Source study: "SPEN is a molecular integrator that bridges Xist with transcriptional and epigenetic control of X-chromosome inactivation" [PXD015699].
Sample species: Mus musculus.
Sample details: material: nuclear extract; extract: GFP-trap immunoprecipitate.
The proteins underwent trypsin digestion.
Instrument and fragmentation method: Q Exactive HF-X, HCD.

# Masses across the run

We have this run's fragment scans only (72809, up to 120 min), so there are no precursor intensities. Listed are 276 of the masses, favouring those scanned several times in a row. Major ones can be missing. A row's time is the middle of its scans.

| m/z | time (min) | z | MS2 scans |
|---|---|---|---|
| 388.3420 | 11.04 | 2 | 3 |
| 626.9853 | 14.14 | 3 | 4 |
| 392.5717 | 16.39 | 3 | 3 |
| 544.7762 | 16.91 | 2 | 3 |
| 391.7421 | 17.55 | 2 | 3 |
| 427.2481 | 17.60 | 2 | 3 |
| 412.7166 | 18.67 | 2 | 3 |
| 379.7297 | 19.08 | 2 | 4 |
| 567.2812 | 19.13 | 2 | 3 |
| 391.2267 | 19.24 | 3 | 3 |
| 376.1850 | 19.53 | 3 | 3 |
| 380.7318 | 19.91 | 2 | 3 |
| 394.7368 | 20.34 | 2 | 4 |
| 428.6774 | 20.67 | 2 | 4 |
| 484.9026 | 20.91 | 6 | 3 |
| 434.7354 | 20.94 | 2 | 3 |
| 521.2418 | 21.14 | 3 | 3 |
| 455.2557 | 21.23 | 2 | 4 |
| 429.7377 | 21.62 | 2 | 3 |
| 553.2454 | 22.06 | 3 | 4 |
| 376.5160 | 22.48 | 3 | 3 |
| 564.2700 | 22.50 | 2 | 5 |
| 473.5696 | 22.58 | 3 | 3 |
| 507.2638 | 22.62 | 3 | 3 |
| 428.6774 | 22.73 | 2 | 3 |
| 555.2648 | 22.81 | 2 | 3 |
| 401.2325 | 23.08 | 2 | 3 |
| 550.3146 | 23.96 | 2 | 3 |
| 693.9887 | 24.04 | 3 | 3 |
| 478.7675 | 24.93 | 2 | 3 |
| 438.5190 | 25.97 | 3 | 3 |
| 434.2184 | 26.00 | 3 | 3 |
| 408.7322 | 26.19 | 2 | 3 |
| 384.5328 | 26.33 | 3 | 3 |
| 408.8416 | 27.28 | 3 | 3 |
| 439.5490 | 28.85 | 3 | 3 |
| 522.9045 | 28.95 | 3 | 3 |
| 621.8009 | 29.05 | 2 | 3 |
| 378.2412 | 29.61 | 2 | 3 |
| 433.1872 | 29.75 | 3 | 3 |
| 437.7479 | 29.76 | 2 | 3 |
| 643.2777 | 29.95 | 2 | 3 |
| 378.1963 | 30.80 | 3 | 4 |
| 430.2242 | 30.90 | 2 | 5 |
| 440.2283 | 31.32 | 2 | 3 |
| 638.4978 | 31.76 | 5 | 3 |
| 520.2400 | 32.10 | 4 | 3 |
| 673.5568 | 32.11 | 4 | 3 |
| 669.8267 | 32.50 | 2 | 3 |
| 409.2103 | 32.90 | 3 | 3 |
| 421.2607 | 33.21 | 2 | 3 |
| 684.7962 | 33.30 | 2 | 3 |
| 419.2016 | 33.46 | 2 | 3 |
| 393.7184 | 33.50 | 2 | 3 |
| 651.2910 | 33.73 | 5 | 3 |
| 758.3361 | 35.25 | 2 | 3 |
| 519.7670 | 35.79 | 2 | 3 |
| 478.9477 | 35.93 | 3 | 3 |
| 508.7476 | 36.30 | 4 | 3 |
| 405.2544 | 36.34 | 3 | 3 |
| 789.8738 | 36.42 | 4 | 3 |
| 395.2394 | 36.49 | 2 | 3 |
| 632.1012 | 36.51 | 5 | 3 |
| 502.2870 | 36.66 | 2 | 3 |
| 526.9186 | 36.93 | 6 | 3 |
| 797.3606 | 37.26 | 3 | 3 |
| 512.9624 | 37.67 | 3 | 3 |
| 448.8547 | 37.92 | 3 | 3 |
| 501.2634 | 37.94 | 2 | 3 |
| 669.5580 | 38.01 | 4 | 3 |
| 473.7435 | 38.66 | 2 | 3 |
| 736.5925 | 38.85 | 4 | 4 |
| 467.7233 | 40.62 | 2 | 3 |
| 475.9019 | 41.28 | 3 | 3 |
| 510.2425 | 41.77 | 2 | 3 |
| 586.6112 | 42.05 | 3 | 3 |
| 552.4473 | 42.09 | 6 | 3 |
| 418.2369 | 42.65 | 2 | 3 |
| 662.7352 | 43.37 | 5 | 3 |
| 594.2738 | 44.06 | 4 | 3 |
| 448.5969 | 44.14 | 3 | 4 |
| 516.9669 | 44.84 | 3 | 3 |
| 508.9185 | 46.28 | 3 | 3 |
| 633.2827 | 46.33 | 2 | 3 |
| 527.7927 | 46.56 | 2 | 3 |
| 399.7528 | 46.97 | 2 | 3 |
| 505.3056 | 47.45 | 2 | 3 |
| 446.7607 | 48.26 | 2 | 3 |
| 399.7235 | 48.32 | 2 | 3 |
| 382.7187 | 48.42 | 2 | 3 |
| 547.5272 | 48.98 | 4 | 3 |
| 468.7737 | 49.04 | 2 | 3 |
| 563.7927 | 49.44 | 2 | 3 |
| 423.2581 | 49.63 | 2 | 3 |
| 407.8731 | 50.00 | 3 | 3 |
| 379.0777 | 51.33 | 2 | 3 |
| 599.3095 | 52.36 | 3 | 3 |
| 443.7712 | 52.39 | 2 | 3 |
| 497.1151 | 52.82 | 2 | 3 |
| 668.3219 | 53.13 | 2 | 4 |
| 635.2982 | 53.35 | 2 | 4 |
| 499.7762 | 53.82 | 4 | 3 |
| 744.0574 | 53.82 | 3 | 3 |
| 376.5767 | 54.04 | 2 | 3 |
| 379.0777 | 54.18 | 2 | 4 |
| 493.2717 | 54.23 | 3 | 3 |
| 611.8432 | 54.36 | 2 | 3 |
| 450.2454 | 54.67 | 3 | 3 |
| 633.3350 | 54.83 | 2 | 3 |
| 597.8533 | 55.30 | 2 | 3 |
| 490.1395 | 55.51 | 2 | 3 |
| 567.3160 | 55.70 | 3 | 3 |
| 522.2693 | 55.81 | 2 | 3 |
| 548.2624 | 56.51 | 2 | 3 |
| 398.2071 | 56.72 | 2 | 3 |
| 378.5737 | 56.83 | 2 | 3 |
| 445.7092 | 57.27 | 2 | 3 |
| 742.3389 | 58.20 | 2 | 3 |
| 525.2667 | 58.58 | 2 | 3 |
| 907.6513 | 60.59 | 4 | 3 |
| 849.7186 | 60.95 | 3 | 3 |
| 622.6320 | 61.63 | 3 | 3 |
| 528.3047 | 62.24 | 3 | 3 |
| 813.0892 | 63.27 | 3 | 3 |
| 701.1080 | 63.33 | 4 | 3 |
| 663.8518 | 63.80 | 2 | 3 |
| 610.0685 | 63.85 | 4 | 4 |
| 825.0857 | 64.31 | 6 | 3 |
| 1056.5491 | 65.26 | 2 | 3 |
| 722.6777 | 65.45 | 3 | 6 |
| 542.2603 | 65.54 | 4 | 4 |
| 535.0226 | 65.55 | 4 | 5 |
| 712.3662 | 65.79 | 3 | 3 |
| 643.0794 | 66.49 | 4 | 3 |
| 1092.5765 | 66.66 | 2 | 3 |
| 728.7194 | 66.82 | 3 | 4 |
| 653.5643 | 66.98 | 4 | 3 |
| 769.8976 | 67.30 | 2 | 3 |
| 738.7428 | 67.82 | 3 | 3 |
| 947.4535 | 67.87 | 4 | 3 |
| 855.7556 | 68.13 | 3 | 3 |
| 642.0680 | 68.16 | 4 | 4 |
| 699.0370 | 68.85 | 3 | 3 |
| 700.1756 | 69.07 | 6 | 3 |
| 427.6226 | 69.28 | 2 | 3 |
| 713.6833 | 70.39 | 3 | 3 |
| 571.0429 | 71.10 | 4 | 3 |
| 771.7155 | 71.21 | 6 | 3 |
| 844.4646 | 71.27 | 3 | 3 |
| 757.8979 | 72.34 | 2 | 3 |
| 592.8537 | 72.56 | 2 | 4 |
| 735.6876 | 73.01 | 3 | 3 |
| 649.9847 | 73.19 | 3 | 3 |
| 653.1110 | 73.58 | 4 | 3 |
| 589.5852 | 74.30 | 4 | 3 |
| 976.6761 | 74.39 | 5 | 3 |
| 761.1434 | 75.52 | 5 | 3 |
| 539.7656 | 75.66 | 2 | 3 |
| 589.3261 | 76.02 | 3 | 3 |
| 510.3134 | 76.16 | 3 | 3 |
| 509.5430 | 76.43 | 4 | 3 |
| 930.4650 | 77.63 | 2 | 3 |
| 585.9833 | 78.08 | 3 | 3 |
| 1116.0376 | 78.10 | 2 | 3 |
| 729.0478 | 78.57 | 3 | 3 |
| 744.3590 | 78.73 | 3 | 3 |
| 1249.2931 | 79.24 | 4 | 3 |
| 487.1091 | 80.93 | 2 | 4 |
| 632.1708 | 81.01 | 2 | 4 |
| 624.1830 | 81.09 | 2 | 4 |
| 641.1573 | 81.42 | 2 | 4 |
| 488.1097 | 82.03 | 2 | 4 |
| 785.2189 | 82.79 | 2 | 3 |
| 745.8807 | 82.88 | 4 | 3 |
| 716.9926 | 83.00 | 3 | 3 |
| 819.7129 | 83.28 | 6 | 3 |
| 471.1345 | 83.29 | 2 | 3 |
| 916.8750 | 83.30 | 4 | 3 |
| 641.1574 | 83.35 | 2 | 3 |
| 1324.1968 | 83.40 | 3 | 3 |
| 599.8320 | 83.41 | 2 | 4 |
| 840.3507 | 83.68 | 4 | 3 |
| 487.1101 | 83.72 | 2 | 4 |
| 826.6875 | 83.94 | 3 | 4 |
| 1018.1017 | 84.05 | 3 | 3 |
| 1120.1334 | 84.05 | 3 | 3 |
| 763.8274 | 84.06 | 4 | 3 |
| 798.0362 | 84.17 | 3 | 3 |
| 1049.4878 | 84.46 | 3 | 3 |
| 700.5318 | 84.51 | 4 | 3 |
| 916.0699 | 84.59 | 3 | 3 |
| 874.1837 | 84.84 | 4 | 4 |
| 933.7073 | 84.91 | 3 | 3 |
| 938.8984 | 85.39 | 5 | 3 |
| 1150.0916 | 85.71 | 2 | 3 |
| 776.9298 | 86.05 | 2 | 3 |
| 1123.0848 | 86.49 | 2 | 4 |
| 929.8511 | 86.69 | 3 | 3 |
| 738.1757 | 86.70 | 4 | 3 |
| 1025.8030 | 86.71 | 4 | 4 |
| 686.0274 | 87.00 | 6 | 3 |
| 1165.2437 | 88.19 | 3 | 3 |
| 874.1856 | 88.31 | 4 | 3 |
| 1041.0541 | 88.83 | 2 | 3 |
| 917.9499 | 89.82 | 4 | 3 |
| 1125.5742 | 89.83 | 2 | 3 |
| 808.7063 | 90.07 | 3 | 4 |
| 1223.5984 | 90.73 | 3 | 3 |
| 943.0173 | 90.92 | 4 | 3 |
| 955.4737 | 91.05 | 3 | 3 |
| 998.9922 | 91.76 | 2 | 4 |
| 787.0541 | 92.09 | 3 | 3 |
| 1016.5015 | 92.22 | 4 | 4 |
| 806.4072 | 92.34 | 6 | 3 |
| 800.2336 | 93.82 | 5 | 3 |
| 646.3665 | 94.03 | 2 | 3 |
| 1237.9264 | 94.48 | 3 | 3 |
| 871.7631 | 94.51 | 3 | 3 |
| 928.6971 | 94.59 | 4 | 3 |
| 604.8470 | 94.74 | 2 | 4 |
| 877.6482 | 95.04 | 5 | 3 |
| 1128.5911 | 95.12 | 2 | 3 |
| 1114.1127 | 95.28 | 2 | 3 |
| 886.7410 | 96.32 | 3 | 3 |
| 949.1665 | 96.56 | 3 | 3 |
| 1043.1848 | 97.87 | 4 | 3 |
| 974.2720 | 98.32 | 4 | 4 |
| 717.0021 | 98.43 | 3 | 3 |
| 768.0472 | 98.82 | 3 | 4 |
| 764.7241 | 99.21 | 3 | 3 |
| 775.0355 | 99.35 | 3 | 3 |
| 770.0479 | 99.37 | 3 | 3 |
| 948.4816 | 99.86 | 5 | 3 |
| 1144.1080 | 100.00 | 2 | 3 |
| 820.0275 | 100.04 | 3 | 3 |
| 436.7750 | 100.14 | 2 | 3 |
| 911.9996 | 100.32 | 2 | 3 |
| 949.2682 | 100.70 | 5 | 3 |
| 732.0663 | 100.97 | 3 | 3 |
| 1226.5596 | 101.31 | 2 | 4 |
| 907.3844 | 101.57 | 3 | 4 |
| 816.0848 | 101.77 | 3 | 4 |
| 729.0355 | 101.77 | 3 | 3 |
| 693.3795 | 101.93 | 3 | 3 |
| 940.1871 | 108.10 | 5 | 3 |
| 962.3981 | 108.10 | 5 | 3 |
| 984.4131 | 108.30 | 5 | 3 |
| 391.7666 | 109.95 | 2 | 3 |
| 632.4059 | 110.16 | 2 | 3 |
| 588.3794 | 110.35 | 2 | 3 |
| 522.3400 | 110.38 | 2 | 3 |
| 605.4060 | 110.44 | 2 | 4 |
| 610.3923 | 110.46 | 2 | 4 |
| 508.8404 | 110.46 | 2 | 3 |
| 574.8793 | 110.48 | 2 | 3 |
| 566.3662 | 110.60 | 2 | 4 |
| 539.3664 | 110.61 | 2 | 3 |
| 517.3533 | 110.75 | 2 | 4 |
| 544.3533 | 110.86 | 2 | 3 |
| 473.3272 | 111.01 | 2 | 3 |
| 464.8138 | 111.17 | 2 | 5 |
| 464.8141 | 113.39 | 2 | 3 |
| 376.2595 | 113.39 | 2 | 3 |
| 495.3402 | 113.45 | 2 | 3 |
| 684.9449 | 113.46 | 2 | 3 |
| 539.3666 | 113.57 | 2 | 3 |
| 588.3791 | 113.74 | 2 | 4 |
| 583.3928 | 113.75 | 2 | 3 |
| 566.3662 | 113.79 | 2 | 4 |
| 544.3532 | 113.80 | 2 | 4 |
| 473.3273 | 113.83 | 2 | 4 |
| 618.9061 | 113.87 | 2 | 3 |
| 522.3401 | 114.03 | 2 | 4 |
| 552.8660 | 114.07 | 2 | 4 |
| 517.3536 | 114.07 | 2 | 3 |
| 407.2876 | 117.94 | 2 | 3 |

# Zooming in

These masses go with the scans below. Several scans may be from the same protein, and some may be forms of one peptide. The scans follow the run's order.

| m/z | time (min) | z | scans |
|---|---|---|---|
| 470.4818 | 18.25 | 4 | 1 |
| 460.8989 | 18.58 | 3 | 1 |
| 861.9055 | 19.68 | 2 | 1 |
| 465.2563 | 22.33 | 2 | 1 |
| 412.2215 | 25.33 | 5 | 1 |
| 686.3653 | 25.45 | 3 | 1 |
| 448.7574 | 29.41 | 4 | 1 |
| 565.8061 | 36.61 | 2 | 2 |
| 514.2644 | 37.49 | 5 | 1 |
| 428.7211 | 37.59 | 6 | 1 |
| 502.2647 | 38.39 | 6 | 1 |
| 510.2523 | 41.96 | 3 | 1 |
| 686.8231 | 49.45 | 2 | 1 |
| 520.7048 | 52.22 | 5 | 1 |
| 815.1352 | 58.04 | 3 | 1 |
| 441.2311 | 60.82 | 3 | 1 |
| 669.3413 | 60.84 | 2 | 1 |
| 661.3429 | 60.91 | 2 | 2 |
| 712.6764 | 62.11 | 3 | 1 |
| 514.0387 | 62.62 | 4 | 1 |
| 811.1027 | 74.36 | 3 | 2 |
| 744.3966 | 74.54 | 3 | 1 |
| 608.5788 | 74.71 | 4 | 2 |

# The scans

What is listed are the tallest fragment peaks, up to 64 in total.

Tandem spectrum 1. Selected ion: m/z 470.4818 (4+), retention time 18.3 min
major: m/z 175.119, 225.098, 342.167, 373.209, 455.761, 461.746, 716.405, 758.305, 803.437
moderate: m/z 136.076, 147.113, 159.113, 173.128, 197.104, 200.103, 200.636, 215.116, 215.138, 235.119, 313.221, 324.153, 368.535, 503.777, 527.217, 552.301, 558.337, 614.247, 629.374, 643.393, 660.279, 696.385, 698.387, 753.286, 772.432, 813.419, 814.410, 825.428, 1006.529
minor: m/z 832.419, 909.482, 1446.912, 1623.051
Peak assignments: 175.119 [y1] | 758.305 [b8-H2O] | 503.777 [y9²⁺] | 772.432 [y7] | 643.393 [y6] | 215.138 [y6³⁺] | 552.301 [y10²⁺] | 200.636 [y3²⁺] | 614.247 [b6-H2O] | 660.279 [b13-H2O²⁺] | 527.217 [b5-H2O] | 1006.529 [y9] | 368.535 [y10³⁺] | 909.482 [y8]
Interpretation: EDGRSSSGPPHETAAPKR 0.90

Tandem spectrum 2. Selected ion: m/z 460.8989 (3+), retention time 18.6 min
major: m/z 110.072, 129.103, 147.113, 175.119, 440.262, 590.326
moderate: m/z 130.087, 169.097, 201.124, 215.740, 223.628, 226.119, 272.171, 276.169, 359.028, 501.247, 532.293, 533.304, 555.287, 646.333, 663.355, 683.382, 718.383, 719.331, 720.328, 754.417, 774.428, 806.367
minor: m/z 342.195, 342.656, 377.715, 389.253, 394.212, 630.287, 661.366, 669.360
Peak assignments: 590.326 [y6] | 175.119 [y1] | 720.328 [b8] | 533.304 [y5] | 718.383 [y8] | 276.169 [y2] | 661.366 [y7] | 389.253 [y3] | 394.212 [y9-H2O²⁺]
Interpretation: SRSGTSSGAGGSITR 0.99

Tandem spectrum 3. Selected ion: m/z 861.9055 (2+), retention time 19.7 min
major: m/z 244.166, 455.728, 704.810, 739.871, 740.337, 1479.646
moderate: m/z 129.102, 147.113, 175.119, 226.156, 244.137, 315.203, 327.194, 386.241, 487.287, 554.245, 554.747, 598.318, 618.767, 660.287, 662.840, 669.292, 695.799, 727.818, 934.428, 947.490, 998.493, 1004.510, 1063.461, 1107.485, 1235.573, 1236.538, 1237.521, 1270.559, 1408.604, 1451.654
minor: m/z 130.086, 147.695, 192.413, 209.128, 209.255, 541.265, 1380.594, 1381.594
Peak assignments: 244.166 [y2] | 739.871 [y15²⁺] | 1479.646 [b15] | 704.810 [b14²⁺] | 315.203 [y3] | 487.287 [y5] | 695.799 [b14-H2O²⁺] | 226.156 [y2-H2O] | 669.292 [b13²⁺] | 618.767 [b12²⁺] | 129.102 [y1-H2O] | 147.113 [y1] | 598.318 [y6-H2O] | 660.287 [b13-H2O²⁺] | 386.241 [y4] | 1408.604 [b14] | 947.490 [y9] | 1107.485 [b11] | 554.747 [b11²⁺ iso1] | 1451.654 [a15] | 554.245 [b11²⁺] | 1004.510 [y10] | 130.086 [y1-NH3]
Interpretation: EDGRSSSGPPHETAAPK 0.99

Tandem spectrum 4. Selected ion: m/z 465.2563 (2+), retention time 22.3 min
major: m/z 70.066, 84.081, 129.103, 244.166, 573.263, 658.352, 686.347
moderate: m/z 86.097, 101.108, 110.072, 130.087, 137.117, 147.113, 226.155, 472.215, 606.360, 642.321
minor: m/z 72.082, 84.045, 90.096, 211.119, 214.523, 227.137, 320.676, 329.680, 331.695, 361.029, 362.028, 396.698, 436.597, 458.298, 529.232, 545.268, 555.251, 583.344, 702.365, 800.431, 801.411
Peak assignments: 244.166 [y2] | 686.347 [b6] | 70.066 [imm. P] | 129.103 [y1-H2O] | 573.263 [b5] | 84.081 [imm. K-NH3] | 658.352 [a6] | 86.097 [imm. L/I] | 147.113 [y1] | 226.155 [y2-H2O] | 472.215 [b4] | 130.087 [y1-NH3] | 101.108 [imm. K] | 458.298 [y4] | 555.251 [b5-H2O] | 211.119 [b2-NH3] | 84.045 [imm. E-H2O] | 227.137 [y2-NH3] | 545.268 [a5] | 702.365 [y6]
Interpretation: AREDTLPK 0.99

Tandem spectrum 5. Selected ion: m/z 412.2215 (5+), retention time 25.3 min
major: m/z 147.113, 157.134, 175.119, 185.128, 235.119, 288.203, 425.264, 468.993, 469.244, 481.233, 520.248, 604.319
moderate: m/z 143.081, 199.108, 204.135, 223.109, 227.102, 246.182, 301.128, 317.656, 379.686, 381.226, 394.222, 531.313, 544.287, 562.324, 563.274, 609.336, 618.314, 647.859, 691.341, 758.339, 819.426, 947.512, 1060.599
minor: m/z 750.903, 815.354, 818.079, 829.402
Peak assignments: 157.134 [a2] | 175.119 [y1] | 425.264 [y3] | 288.203 [y2] | 185.128 [b2] | 647.859 [y10²⁺] | 819.426 [y6] | 562.324 [y4] | 947.512 [y7] | 1060.599 [y8] | 750.903 [y12-H2O²⁺]
Interpretation: AIPEQHSPHLKEQHHIR 0.99

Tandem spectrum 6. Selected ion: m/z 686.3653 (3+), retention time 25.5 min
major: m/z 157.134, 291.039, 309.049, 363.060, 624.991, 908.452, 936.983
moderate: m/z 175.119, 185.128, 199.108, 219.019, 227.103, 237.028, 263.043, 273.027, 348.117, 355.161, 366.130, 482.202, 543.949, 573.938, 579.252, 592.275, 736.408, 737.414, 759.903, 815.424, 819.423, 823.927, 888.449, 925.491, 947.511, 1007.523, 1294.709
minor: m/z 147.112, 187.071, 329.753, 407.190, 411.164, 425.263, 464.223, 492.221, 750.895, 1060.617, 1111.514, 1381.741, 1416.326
Same neutral mass as scan 5, at another charge and at about the same time. The peaks in common include that scan's b2, y1, y3, y6, y7 and y8.
Peak assignments: 624.991 [y15³⁺] | 936.983 [y15²⁺] | 157.134 [a2] | 175.119 [y1] | 759.903 [y12²⁺] | 185.128 [b2] | 815.424 [y13-NH3²⁺] | 1294.709 [y10] | 355.161 [PEQ internal] | 579.252 [PEQHS internal] | 819.423 [y6] | 823.927 [y13²⁺] | 888.449 [y14²⁺] | 947.511 [y7] | 425.263 [y3] | 492.221 [PEQH internal] | 1060.617 [y8] | 1381.741 [y11] | 750.895 [y12-H2O²⁺]
Interpretation: AIPEQHSPHLKEQHHIR 0.99

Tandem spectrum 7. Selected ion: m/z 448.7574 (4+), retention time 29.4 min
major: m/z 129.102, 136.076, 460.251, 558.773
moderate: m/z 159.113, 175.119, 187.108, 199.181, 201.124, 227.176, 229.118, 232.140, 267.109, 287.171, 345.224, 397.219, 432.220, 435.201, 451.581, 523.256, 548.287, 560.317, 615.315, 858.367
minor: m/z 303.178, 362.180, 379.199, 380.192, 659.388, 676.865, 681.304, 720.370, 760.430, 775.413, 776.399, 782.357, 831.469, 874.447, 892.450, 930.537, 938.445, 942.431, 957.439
Peak assignments: 175.119 [y1] | 560.317 [y5] | 432.220 [y4] | 232.140 [y2] | 451.581 [y13³⁺] | 831.469 [y8] | 760.430 [y7] | 303.178 [y3] | 659.388 [y6] | 676.865 [y13²⁺] | 930.537 [y9]
Interpretation: LKPTHEGVVATVKEAGR 0.90

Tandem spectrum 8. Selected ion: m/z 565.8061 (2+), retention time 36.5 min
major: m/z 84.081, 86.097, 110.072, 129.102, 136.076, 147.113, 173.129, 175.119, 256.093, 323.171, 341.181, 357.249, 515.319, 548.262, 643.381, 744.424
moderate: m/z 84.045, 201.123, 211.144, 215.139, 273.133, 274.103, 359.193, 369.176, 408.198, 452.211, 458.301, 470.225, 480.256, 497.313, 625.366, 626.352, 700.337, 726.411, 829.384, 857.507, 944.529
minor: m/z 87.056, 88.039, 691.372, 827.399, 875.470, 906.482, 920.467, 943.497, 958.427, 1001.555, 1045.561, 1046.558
Peak assignments: 86.097 [imm. L/I] | 744.424 [y7] | 357.249 [y3] | 129.102 [y1-H2O] | 147.113 [y1] | 84.081 [imm. K-NH3] | 515.319 [y5] | 173.129 [SI-CO internal] | 256.093 [b3-H2O] | 643.381 [y6] | 274.103 [b3] | 626.352 [y6-NH3] | 470.225 [b5-H2O] | 201.123 [SI internal] | 84.045 [imm. E-H2O] | 369.176 [b4-H2O] | 211.144 [PL internal] | 215.139 [IT internal] | 857.507 [y8] | 497.313 [y5-H2O] | 458.301 [y4] | 726.411 [y7-H2O] | 625.366 [y6-H2O] | 359.193 [GSIT internal] | 1001.555 [y10]
Interpretation: EGSITQGTPLK 0.99

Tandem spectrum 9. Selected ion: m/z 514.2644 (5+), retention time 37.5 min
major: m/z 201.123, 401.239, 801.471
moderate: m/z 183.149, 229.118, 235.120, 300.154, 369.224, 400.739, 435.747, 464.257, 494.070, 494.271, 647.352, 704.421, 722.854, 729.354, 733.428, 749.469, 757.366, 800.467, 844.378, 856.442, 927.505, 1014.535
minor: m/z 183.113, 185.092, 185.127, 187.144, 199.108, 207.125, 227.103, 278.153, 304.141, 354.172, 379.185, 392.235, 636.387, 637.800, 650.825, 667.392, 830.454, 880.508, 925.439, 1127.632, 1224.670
Peak assignments: 927.505 [y7] | 1014.535 [y8] | 464.257 [y7²⁺] | 856.442 [precursor³⁺] | 667.392 [y5] | 1224.670 [y10] | 830.454 [y6] | 185.092 [b2] | 304.141 [b3-H2O] | 1127.632 [y9]
Interpretation: SPHSTVPEHHPHPISPYEHLLR 0.90

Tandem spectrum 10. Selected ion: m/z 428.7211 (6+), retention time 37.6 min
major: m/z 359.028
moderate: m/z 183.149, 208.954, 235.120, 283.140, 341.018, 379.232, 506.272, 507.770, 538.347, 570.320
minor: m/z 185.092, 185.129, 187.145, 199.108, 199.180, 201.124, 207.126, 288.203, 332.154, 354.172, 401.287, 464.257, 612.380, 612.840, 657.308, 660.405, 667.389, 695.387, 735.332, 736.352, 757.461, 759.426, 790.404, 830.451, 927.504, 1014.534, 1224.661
The same neutral mass as scan 9, in a different charge state and at about the same time. Recurring here: that scan's b2, y5, y6, y7, y7²⁺, y8 and y10.
Peak assignments: 507.770 [y8²⁺] | 538.347 [y4] | 927.504 [y7] | 464.257 [y7²⁺] | 667.389 [y5] | 1014.534 [y8] | 401.287 [y3] | 830.451 [y6] | 288.203 [y2] | 612.840 [y10²⁺] | 1224.661 [y10] | 185.092 [b2]
Interpretation: SPHSTVPEHHPHPISPYEHLLR 0.90

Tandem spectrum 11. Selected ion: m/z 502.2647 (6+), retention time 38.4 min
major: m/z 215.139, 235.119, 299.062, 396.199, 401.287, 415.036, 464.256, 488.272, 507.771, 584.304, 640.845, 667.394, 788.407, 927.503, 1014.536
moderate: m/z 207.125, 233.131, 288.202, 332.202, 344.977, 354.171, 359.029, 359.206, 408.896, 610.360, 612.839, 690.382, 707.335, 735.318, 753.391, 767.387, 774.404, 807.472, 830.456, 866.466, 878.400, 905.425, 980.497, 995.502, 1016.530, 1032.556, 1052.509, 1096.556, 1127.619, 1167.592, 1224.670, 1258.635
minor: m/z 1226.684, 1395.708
Relative to scan 9, the neutral mass is about 441.26 Da heavier. Shared peaks include that scan's y5, y6, y7, y7²⁺, y8, y9 and y10.
Peak assignments: 507.771 [y8²⁺] | 215.139 [a2] | 464.256 [y7²⁺] | 1014.536 [y8] | 401.287 [y3] | 927.503 [y7] | 667.394 [y5] | 830.456 [y6] | 408.896 [y10³⁺] | 288.202 [y2] | 612.839 [y10²⁺] | 1224.670 [y10] | 753.391 [PYEHLL internal] | 1258.635 [b12-H2O] | 1127.619 [y9] | 1395.708 [b13-H2O]
Interpretation: EIAKSPHSTVPEHHPHPISPYEHLLR 0.90

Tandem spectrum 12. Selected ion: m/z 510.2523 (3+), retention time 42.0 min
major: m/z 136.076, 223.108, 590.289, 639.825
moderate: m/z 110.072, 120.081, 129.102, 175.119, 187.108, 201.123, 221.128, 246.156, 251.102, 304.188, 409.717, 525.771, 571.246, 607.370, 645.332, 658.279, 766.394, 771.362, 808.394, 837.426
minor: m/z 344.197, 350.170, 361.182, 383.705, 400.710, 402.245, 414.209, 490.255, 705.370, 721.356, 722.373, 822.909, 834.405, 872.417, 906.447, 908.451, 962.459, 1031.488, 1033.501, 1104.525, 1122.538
Peak assignments: 223.108 [a2] | 639.825 [y10²⁺] | 136.076 [imm. Y] | 590.289 [y9²⁺] | 175.119 [y1] | 525.771 [y8²⁺] | 251.102 [b2] | 304.188 [y4²⁺] | 607.370 [y4] | 705.370 [y5-NH3] | 834.405 [y6-NH3] | 721.356 [y11²⁺] | 490.255 [y7²⁺] | 350.170 [b3] | 1033.501 [y8-NH3] | 962.459 [y7-NH3]
Interpretation: SYVEAQEDYLRR 0.99

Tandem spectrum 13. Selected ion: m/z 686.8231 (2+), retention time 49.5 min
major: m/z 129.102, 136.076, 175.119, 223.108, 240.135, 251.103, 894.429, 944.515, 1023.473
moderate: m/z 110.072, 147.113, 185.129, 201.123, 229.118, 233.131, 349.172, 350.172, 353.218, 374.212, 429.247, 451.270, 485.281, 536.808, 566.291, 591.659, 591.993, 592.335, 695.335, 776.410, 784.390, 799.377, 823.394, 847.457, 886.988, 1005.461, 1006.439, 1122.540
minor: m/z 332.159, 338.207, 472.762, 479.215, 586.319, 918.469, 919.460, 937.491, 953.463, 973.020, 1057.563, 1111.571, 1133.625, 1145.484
Against scan 12, the neutral mass is about 156.10 Da lighter. The peaks in common include that scan's b2, b3 and y1. Moved by the same mass: that scan's y4 to 451.270 (y3 here).
Peak assignments: 223.108 [a2] | 251.103 [b2] | 136.076 [imm. Y] | 175.119 [y1] | 1023.473 [y8] | 894.429 [y7] | 1122.540 [y9] | 229.118 [VE internal] | 201.123 [VE-CO internal] | 823.394 [y6] | 350.172 [b3] | 695.335 [y5] | 451.270 [y3] | 566.291 [y4] | 1005.461 [y8-H2O] | 1006.439 [y8-NH3] | 332.159 [b3-H2O] | 479.215 [b4]
Interpretation: SYVEAQEDYLR 0.99

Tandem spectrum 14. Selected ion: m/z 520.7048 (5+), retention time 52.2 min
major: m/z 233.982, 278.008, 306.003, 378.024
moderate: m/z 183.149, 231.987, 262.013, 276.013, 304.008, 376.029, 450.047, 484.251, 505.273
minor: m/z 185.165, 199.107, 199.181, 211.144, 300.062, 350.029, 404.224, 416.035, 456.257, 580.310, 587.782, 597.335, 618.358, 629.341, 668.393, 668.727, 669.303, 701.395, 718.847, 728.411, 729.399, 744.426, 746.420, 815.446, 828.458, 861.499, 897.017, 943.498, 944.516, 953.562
Peak assignments: 484.251 [b4] | 597.335 [b5] | 668.727 [y19³⁺ iso1] | 456.257 [a4] | 668.393 [y19³⁺] | 580.310 [b5-NH3] | 897.017 [y17²⁺] | 744.426 [y7] | 861.499 [y16²⁺] | 953.562 [y18²⁺]
Interpretation: RTPELPLAPRPLKEGSITQGTPLK 0.90

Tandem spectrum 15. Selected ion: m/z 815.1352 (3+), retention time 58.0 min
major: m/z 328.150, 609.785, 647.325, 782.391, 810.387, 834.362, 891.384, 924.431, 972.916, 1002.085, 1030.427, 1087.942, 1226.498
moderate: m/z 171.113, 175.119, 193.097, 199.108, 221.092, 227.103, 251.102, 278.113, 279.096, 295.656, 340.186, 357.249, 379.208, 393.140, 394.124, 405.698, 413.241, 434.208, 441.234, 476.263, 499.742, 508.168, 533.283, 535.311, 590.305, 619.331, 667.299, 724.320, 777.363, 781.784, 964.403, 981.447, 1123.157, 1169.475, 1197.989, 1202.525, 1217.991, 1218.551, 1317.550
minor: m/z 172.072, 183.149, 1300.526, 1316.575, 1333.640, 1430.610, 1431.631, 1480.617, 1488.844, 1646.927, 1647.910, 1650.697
Peak assignments: 1002.085 [y19²⁺] | 328.150 [b3] | 199.108 [b2] | 441.234 [b4] | 357.249 [y3] | 413.241 [a4] | 1123.157 [y21²⁺] | 171.113 [a2]
Interpretation: TPELPLAPRPLKEGSITQGTPLK 0.60

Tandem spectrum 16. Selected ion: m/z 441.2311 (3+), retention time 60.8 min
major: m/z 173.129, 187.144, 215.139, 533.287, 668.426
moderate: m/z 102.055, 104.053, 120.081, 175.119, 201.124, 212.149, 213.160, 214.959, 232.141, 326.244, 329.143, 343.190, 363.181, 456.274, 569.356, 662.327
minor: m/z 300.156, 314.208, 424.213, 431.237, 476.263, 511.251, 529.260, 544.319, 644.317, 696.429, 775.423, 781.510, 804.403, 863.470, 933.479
Peak assignments: 173.129 [a2] | 533.287 [y5] | 201.124 [b2] | 363.181 [y3] | 102.055 [imm. E] | 662.327 [y6] | 175.119 [y1] | 232.141 [y2] | 104.053 [imm. M] | 644.317 [y6-H2O] | 529.260 [b6-H2O] | 476.263 [y4] | 300.156 [IEG internal] | 933.479 [y9]
Interpretation: TVTSASIEGLMGR 0.99

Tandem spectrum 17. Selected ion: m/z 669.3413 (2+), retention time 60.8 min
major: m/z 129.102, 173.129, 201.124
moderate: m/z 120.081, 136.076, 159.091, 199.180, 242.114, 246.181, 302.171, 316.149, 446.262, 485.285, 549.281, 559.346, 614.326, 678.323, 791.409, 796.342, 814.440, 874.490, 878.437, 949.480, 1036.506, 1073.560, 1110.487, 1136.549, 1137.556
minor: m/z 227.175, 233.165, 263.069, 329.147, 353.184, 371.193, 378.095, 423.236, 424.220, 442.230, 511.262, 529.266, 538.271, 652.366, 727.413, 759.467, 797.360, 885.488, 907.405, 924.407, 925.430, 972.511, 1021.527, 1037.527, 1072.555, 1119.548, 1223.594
Relative to scan 16, this peptide measures about 16.00 Da heavier. The peaks in common include that scan's b2. Moved by the same mass: that scan's y5 to 549.281, y6 to 678.323, y9 to 949.480.
Peak assignments: 173.129 [a2] | 201.124 [b2] | 1137.556 [y11] | 878.437 [y8] | 678.323 [y6] | 1073.560 [y11-CH4SO] | 549.281 [y5] | 814.440 [y8-CH4SO] | 1036.506 [y10] | 614.326 [y6-CH4SO] | 949.480 [y9] | 791.409 [y7] | 302.171 [b3] | 485.285 [y5-CH4SO] | 442.230 [b5-H2O] | 972.511 [y10-CH4SO] | 371.193 [b4-H2O] | 727.413 [y7-CH4SO] | 529.266 [b6-H2O] | 1119.548 [y11-H2O]
Interpretation: TVTSASIEGLM(+15.99)GR 0.99

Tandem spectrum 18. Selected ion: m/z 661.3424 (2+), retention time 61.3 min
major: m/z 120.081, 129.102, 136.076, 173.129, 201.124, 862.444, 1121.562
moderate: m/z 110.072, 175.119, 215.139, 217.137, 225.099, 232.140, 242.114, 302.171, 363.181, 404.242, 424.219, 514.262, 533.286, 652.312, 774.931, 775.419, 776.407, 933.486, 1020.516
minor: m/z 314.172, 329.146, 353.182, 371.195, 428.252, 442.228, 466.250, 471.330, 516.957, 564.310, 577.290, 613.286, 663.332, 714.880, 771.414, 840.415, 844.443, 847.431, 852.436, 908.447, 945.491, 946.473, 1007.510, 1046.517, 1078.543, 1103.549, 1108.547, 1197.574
The same neutral mass as scan 16, in a different charge state and at about the same time. Recurring here: scan 16's b2, y1, y2, y3, y5 and y9.
Peak assignments: 173.129 [a2] | 201.124 [b2] | 1121.562 [y11] | 862.444 [y8] | 175.119 [y1] | 533.286 [y5] | 1020.516 [y10] | 775.419 [y7] | 933.486 [y9] | 302.171 [b3] | 232.140 [y2] | 363.181 [y3] | 442.228 [b5-H2O] | 371.195 [b4-H2O] | 1103.549 [y11-H2O]
Interpretation: TVTSASIEGLMGR 0.99

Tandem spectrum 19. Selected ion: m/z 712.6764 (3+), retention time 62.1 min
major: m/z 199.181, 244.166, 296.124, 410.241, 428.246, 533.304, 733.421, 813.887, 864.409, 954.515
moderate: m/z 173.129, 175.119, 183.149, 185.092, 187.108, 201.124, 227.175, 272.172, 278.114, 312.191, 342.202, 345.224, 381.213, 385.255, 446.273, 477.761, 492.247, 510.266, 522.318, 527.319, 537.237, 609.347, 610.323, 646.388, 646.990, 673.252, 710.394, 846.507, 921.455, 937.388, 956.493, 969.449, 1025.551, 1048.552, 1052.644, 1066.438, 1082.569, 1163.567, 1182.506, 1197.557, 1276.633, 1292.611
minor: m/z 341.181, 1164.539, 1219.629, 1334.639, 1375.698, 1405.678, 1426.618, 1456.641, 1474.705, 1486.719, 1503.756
Peak assignments: 954.515 [y8] | 296.124 [b3] | 864.409 [y15²⁺] | 813.887 [y14²⁺] | 278.114 [b3-H2O] | 1082.569 [y10] | 272.172 [y2] | 710.394 [y6] | 610.323 [y11²⁺] | 609.347 [y5] | 477.761 [y8²⁺] | 175.119 [y1] | 312.191 [PLT internal] | 1182.506 [b11] | 492.247 [b5-H2O] | 385.255 [y3] | 522.318 [y4] | 1025.551 [y9] | 1219.629 [y11] | 1426.618 [b13]
Interpretation: (-17.03)-QSPLTYEDHGAPFTSHLPR 0.99

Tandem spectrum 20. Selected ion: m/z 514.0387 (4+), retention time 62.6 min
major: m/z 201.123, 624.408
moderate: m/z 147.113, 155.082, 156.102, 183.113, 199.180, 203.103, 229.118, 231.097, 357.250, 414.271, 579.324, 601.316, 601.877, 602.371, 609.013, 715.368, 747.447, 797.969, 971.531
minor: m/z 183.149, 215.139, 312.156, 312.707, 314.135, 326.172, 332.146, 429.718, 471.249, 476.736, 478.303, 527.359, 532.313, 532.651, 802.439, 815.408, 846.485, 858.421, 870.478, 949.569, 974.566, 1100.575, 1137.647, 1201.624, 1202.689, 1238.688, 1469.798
Peak assignments: 201.123 [a2] | 624.408 [y6] | 414.271 [y4] | 203.103 [TE-CO internal] | 797.969 [y14²⁺] | 231.097 [TE internal] | 609.013 [y16³⁺] | 147.113 [y1] | 579.324 [PRPLD internal] | 601.316 [b10²⁺] | 229.118 [b2] | 357.250 [y3] | 155.082 [GP internal] | 747.447 [y13²⁺] | 715.368 [b12²⁺] | 215.139 [LT internal] | 532.651 [y14³⁺ iso1] | 332.146 [TET internal] | 532.313 [y14³⁺] | 314.135 [TET-H2O internal] | 527.359 [y5] | 949.569 [y9] | 478.303 [PLGPL internal] | 312.707 [y6²⁺] | 326.172 [PLD internal] | 1201.624 [b10] | 312.156 [b3-H2O]
Interpretation: DLTETYKPRPLDPLGPLK 0.99

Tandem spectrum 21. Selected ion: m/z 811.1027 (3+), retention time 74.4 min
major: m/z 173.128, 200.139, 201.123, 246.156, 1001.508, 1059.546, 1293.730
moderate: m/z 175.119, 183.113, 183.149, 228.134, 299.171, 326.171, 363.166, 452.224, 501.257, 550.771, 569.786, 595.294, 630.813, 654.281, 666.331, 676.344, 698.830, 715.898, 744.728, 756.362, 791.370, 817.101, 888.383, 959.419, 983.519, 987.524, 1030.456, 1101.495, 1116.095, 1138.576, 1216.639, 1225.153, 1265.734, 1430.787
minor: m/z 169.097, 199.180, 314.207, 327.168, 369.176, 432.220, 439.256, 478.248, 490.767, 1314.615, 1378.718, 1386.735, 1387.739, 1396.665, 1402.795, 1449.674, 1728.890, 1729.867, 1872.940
Peak assignments: 1001.508 [y9] | 246.156 [y2] | 1293.730 [b13] | 173.128 [a2] | 1059.546 [y20²⁺] | 201.123 [b2] | 175.119 [y1] | 1116.095 [y21²⁺] | 1430.787 [b14] | 676.344 [y6] | 791.370 [y7] | 1265.734 [a13] | 987.524 [y18²⁺] | 715.898 [b14²⁺] | 501.257 [y9²⁺] | 1138.576 [y10] | 569.786 [y10²⁺] | 326.171 [PLD internal] | 183.113 [b2-H2O] | 1402.795 [a14] | 169.097 [PA internal] | 314.207 [b3] | 439.256 [PLDI internal] | 432.220 [y4]
Interpretation: SIIGSPGRPFPALHPLDIMADAR 0.90

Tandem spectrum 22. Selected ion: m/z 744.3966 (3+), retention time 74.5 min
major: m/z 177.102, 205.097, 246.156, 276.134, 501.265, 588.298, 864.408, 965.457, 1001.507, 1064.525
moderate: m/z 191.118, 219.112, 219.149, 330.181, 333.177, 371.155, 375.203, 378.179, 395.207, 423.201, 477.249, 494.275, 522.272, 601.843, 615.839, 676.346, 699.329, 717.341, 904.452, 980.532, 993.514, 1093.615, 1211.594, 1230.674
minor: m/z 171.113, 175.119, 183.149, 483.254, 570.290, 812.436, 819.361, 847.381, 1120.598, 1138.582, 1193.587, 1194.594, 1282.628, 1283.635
Relative to scan 21, the neutral mass is about 200.12 Da lighter. Shared peaks include scan 21's y1, y2, y6, y9, y9²⁺ and y10. Shifted by that mass, divided by the ion's charge: that scan's b13 to 1093.615 (b11 here), b14 to 1230.674 (b12 here), b14²⁺ to 615.839 (b12²⁺ here).
Peak assignments: 501.265 [y9²⁺] | 1001.507 [y9] | 246.156 [y2] | 1093.615 [b11] | 1230.674 [b12] | 980.532 [b10] | 676.346 [y6] | 615.839 [b12²⁺] | 993.514 [b19²⁺] | 904.452 [y8] | 175.119 [y1] | 812.436 [b8] | 171.113 [b2] | 1138.582 [y10]
Interpretation: IGSPGRPFPALHPLDIMADAR 0.90

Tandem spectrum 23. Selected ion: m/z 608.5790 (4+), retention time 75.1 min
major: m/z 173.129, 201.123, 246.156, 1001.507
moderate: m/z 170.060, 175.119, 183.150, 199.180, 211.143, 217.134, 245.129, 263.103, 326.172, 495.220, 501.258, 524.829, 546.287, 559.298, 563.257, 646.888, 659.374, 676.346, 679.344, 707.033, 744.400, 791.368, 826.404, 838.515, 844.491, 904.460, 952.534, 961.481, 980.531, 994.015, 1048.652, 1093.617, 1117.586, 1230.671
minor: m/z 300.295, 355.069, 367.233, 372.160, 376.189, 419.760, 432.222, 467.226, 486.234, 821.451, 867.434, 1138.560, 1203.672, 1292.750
The same neutral mass as scan 21, at another charge. Shared peaks include that scan's y1, y2, y4, y6, y7, y9, y9²⁺ and y10.
Peak assignments: 173.129 [a2] | 1001.507 [y9] | 246.156 [y2] | 201.123 [b2] | 791.368 [y7] | 744.400 [y21³⁺] | 175.119 [y1] | 183.150 [PL-CO internal] | 676.346 [y6] | 904.460 [y8] | 501.258 [y9²⁺] | 326.172 [PLD internal] | 217.134 [PF-CO internal] | 563.257 [y5] | 245.129 [PF internal] | 211.143 [PL internal] | 432.222 [y4] | 1138.560 [y10]
Interpretation: SIIGSPGRPFPALHPLDIMADAR 0.90

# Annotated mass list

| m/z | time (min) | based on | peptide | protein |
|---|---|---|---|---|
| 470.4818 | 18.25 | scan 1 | EDGRSSSGPPHETAAPKR | Ncor2 |
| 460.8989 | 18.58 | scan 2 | SRSGTSSGAGGSITR | Ncor2 |
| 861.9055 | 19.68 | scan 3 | EDGRSSSGPPHETAAPK | Ncor2 |
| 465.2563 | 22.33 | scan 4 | AREDTLPK | Ncor2 |
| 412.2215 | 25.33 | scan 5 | AIPEQHSPHLKEQHHIR | Ncor2 |
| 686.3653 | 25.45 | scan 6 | AIPEQHSPHLKEQHHIR | Ncor2 |
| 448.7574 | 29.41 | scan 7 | LKPTHEGVVATVKEAGR | Ncor2 |
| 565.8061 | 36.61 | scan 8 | EGSITQGTPLK | Ncor2 |
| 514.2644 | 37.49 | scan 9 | SPHSTVPEHHPHPISPYEHLLR | Ncor2 |
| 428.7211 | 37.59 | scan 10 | SPHSTVPEHHPHPISPYEHLLR | Ncor2 |
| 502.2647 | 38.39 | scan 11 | EIAKSPHSTVPEHHPHPISPYEHLLR | Ncor2 |
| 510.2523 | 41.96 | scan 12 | SYVEAQEDYLRR | Ncor2 |
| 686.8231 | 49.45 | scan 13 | SYVEAQEDYLR | Ncor2 |
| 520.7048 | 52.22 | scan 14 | RTPELPLAPRPLKEGSITQGTPLK | Ncor2 |
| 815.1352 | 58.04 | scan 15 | TPELPLAPRPLKEGSITQGTPLK (uncertain) | Ncor2, if the peptide is right |
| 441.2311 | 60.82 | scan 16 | TVTSASIEGLMGR | Ncor2 |
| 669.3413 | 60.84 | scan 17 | TVTSASIEGLM(+15.99)GR | Ncor2 |
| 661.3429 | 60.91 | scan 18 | TVTSASIEGLMGR | Ncor2 |
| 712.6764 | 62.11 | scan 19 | (-17.03)-QSPLTYEDHGAPFTSHLPR | Ncor2 |
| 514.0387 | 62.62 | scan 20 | DLTETYKPRPLDPLGPLK | Ncor2 |
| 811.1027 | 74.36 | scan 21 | SIIGSPGRPFPALHPLDIMADAR | Ncor2 |
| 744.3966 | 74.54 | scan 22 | IGSPGRPFPALHPLDIMADAR | Ncor2 |
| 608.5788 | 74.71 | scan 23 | SIIGSPGRPFPALHPLDIMADAR | Ncor2 |

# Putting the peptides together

- Scans 1, 2, 3, 4, 5, 6, 7, 8, 9, 10, 11, 12, 13, 14, 16, 17, 18, 19, 20, 21, 22 and 23: 17 peptides of Nuclear receptor corepressor 2 (Ncor2, Q9WU42). These scans cover residues 1227-1234, 1261-1278, 1290-1319, 1329-1340, 1359-1393, 1405-1428, 1445-1467, 1480-1494, 1508-1526 and 1561-1586 of its 2472 residues. Scan 15 may belong here too.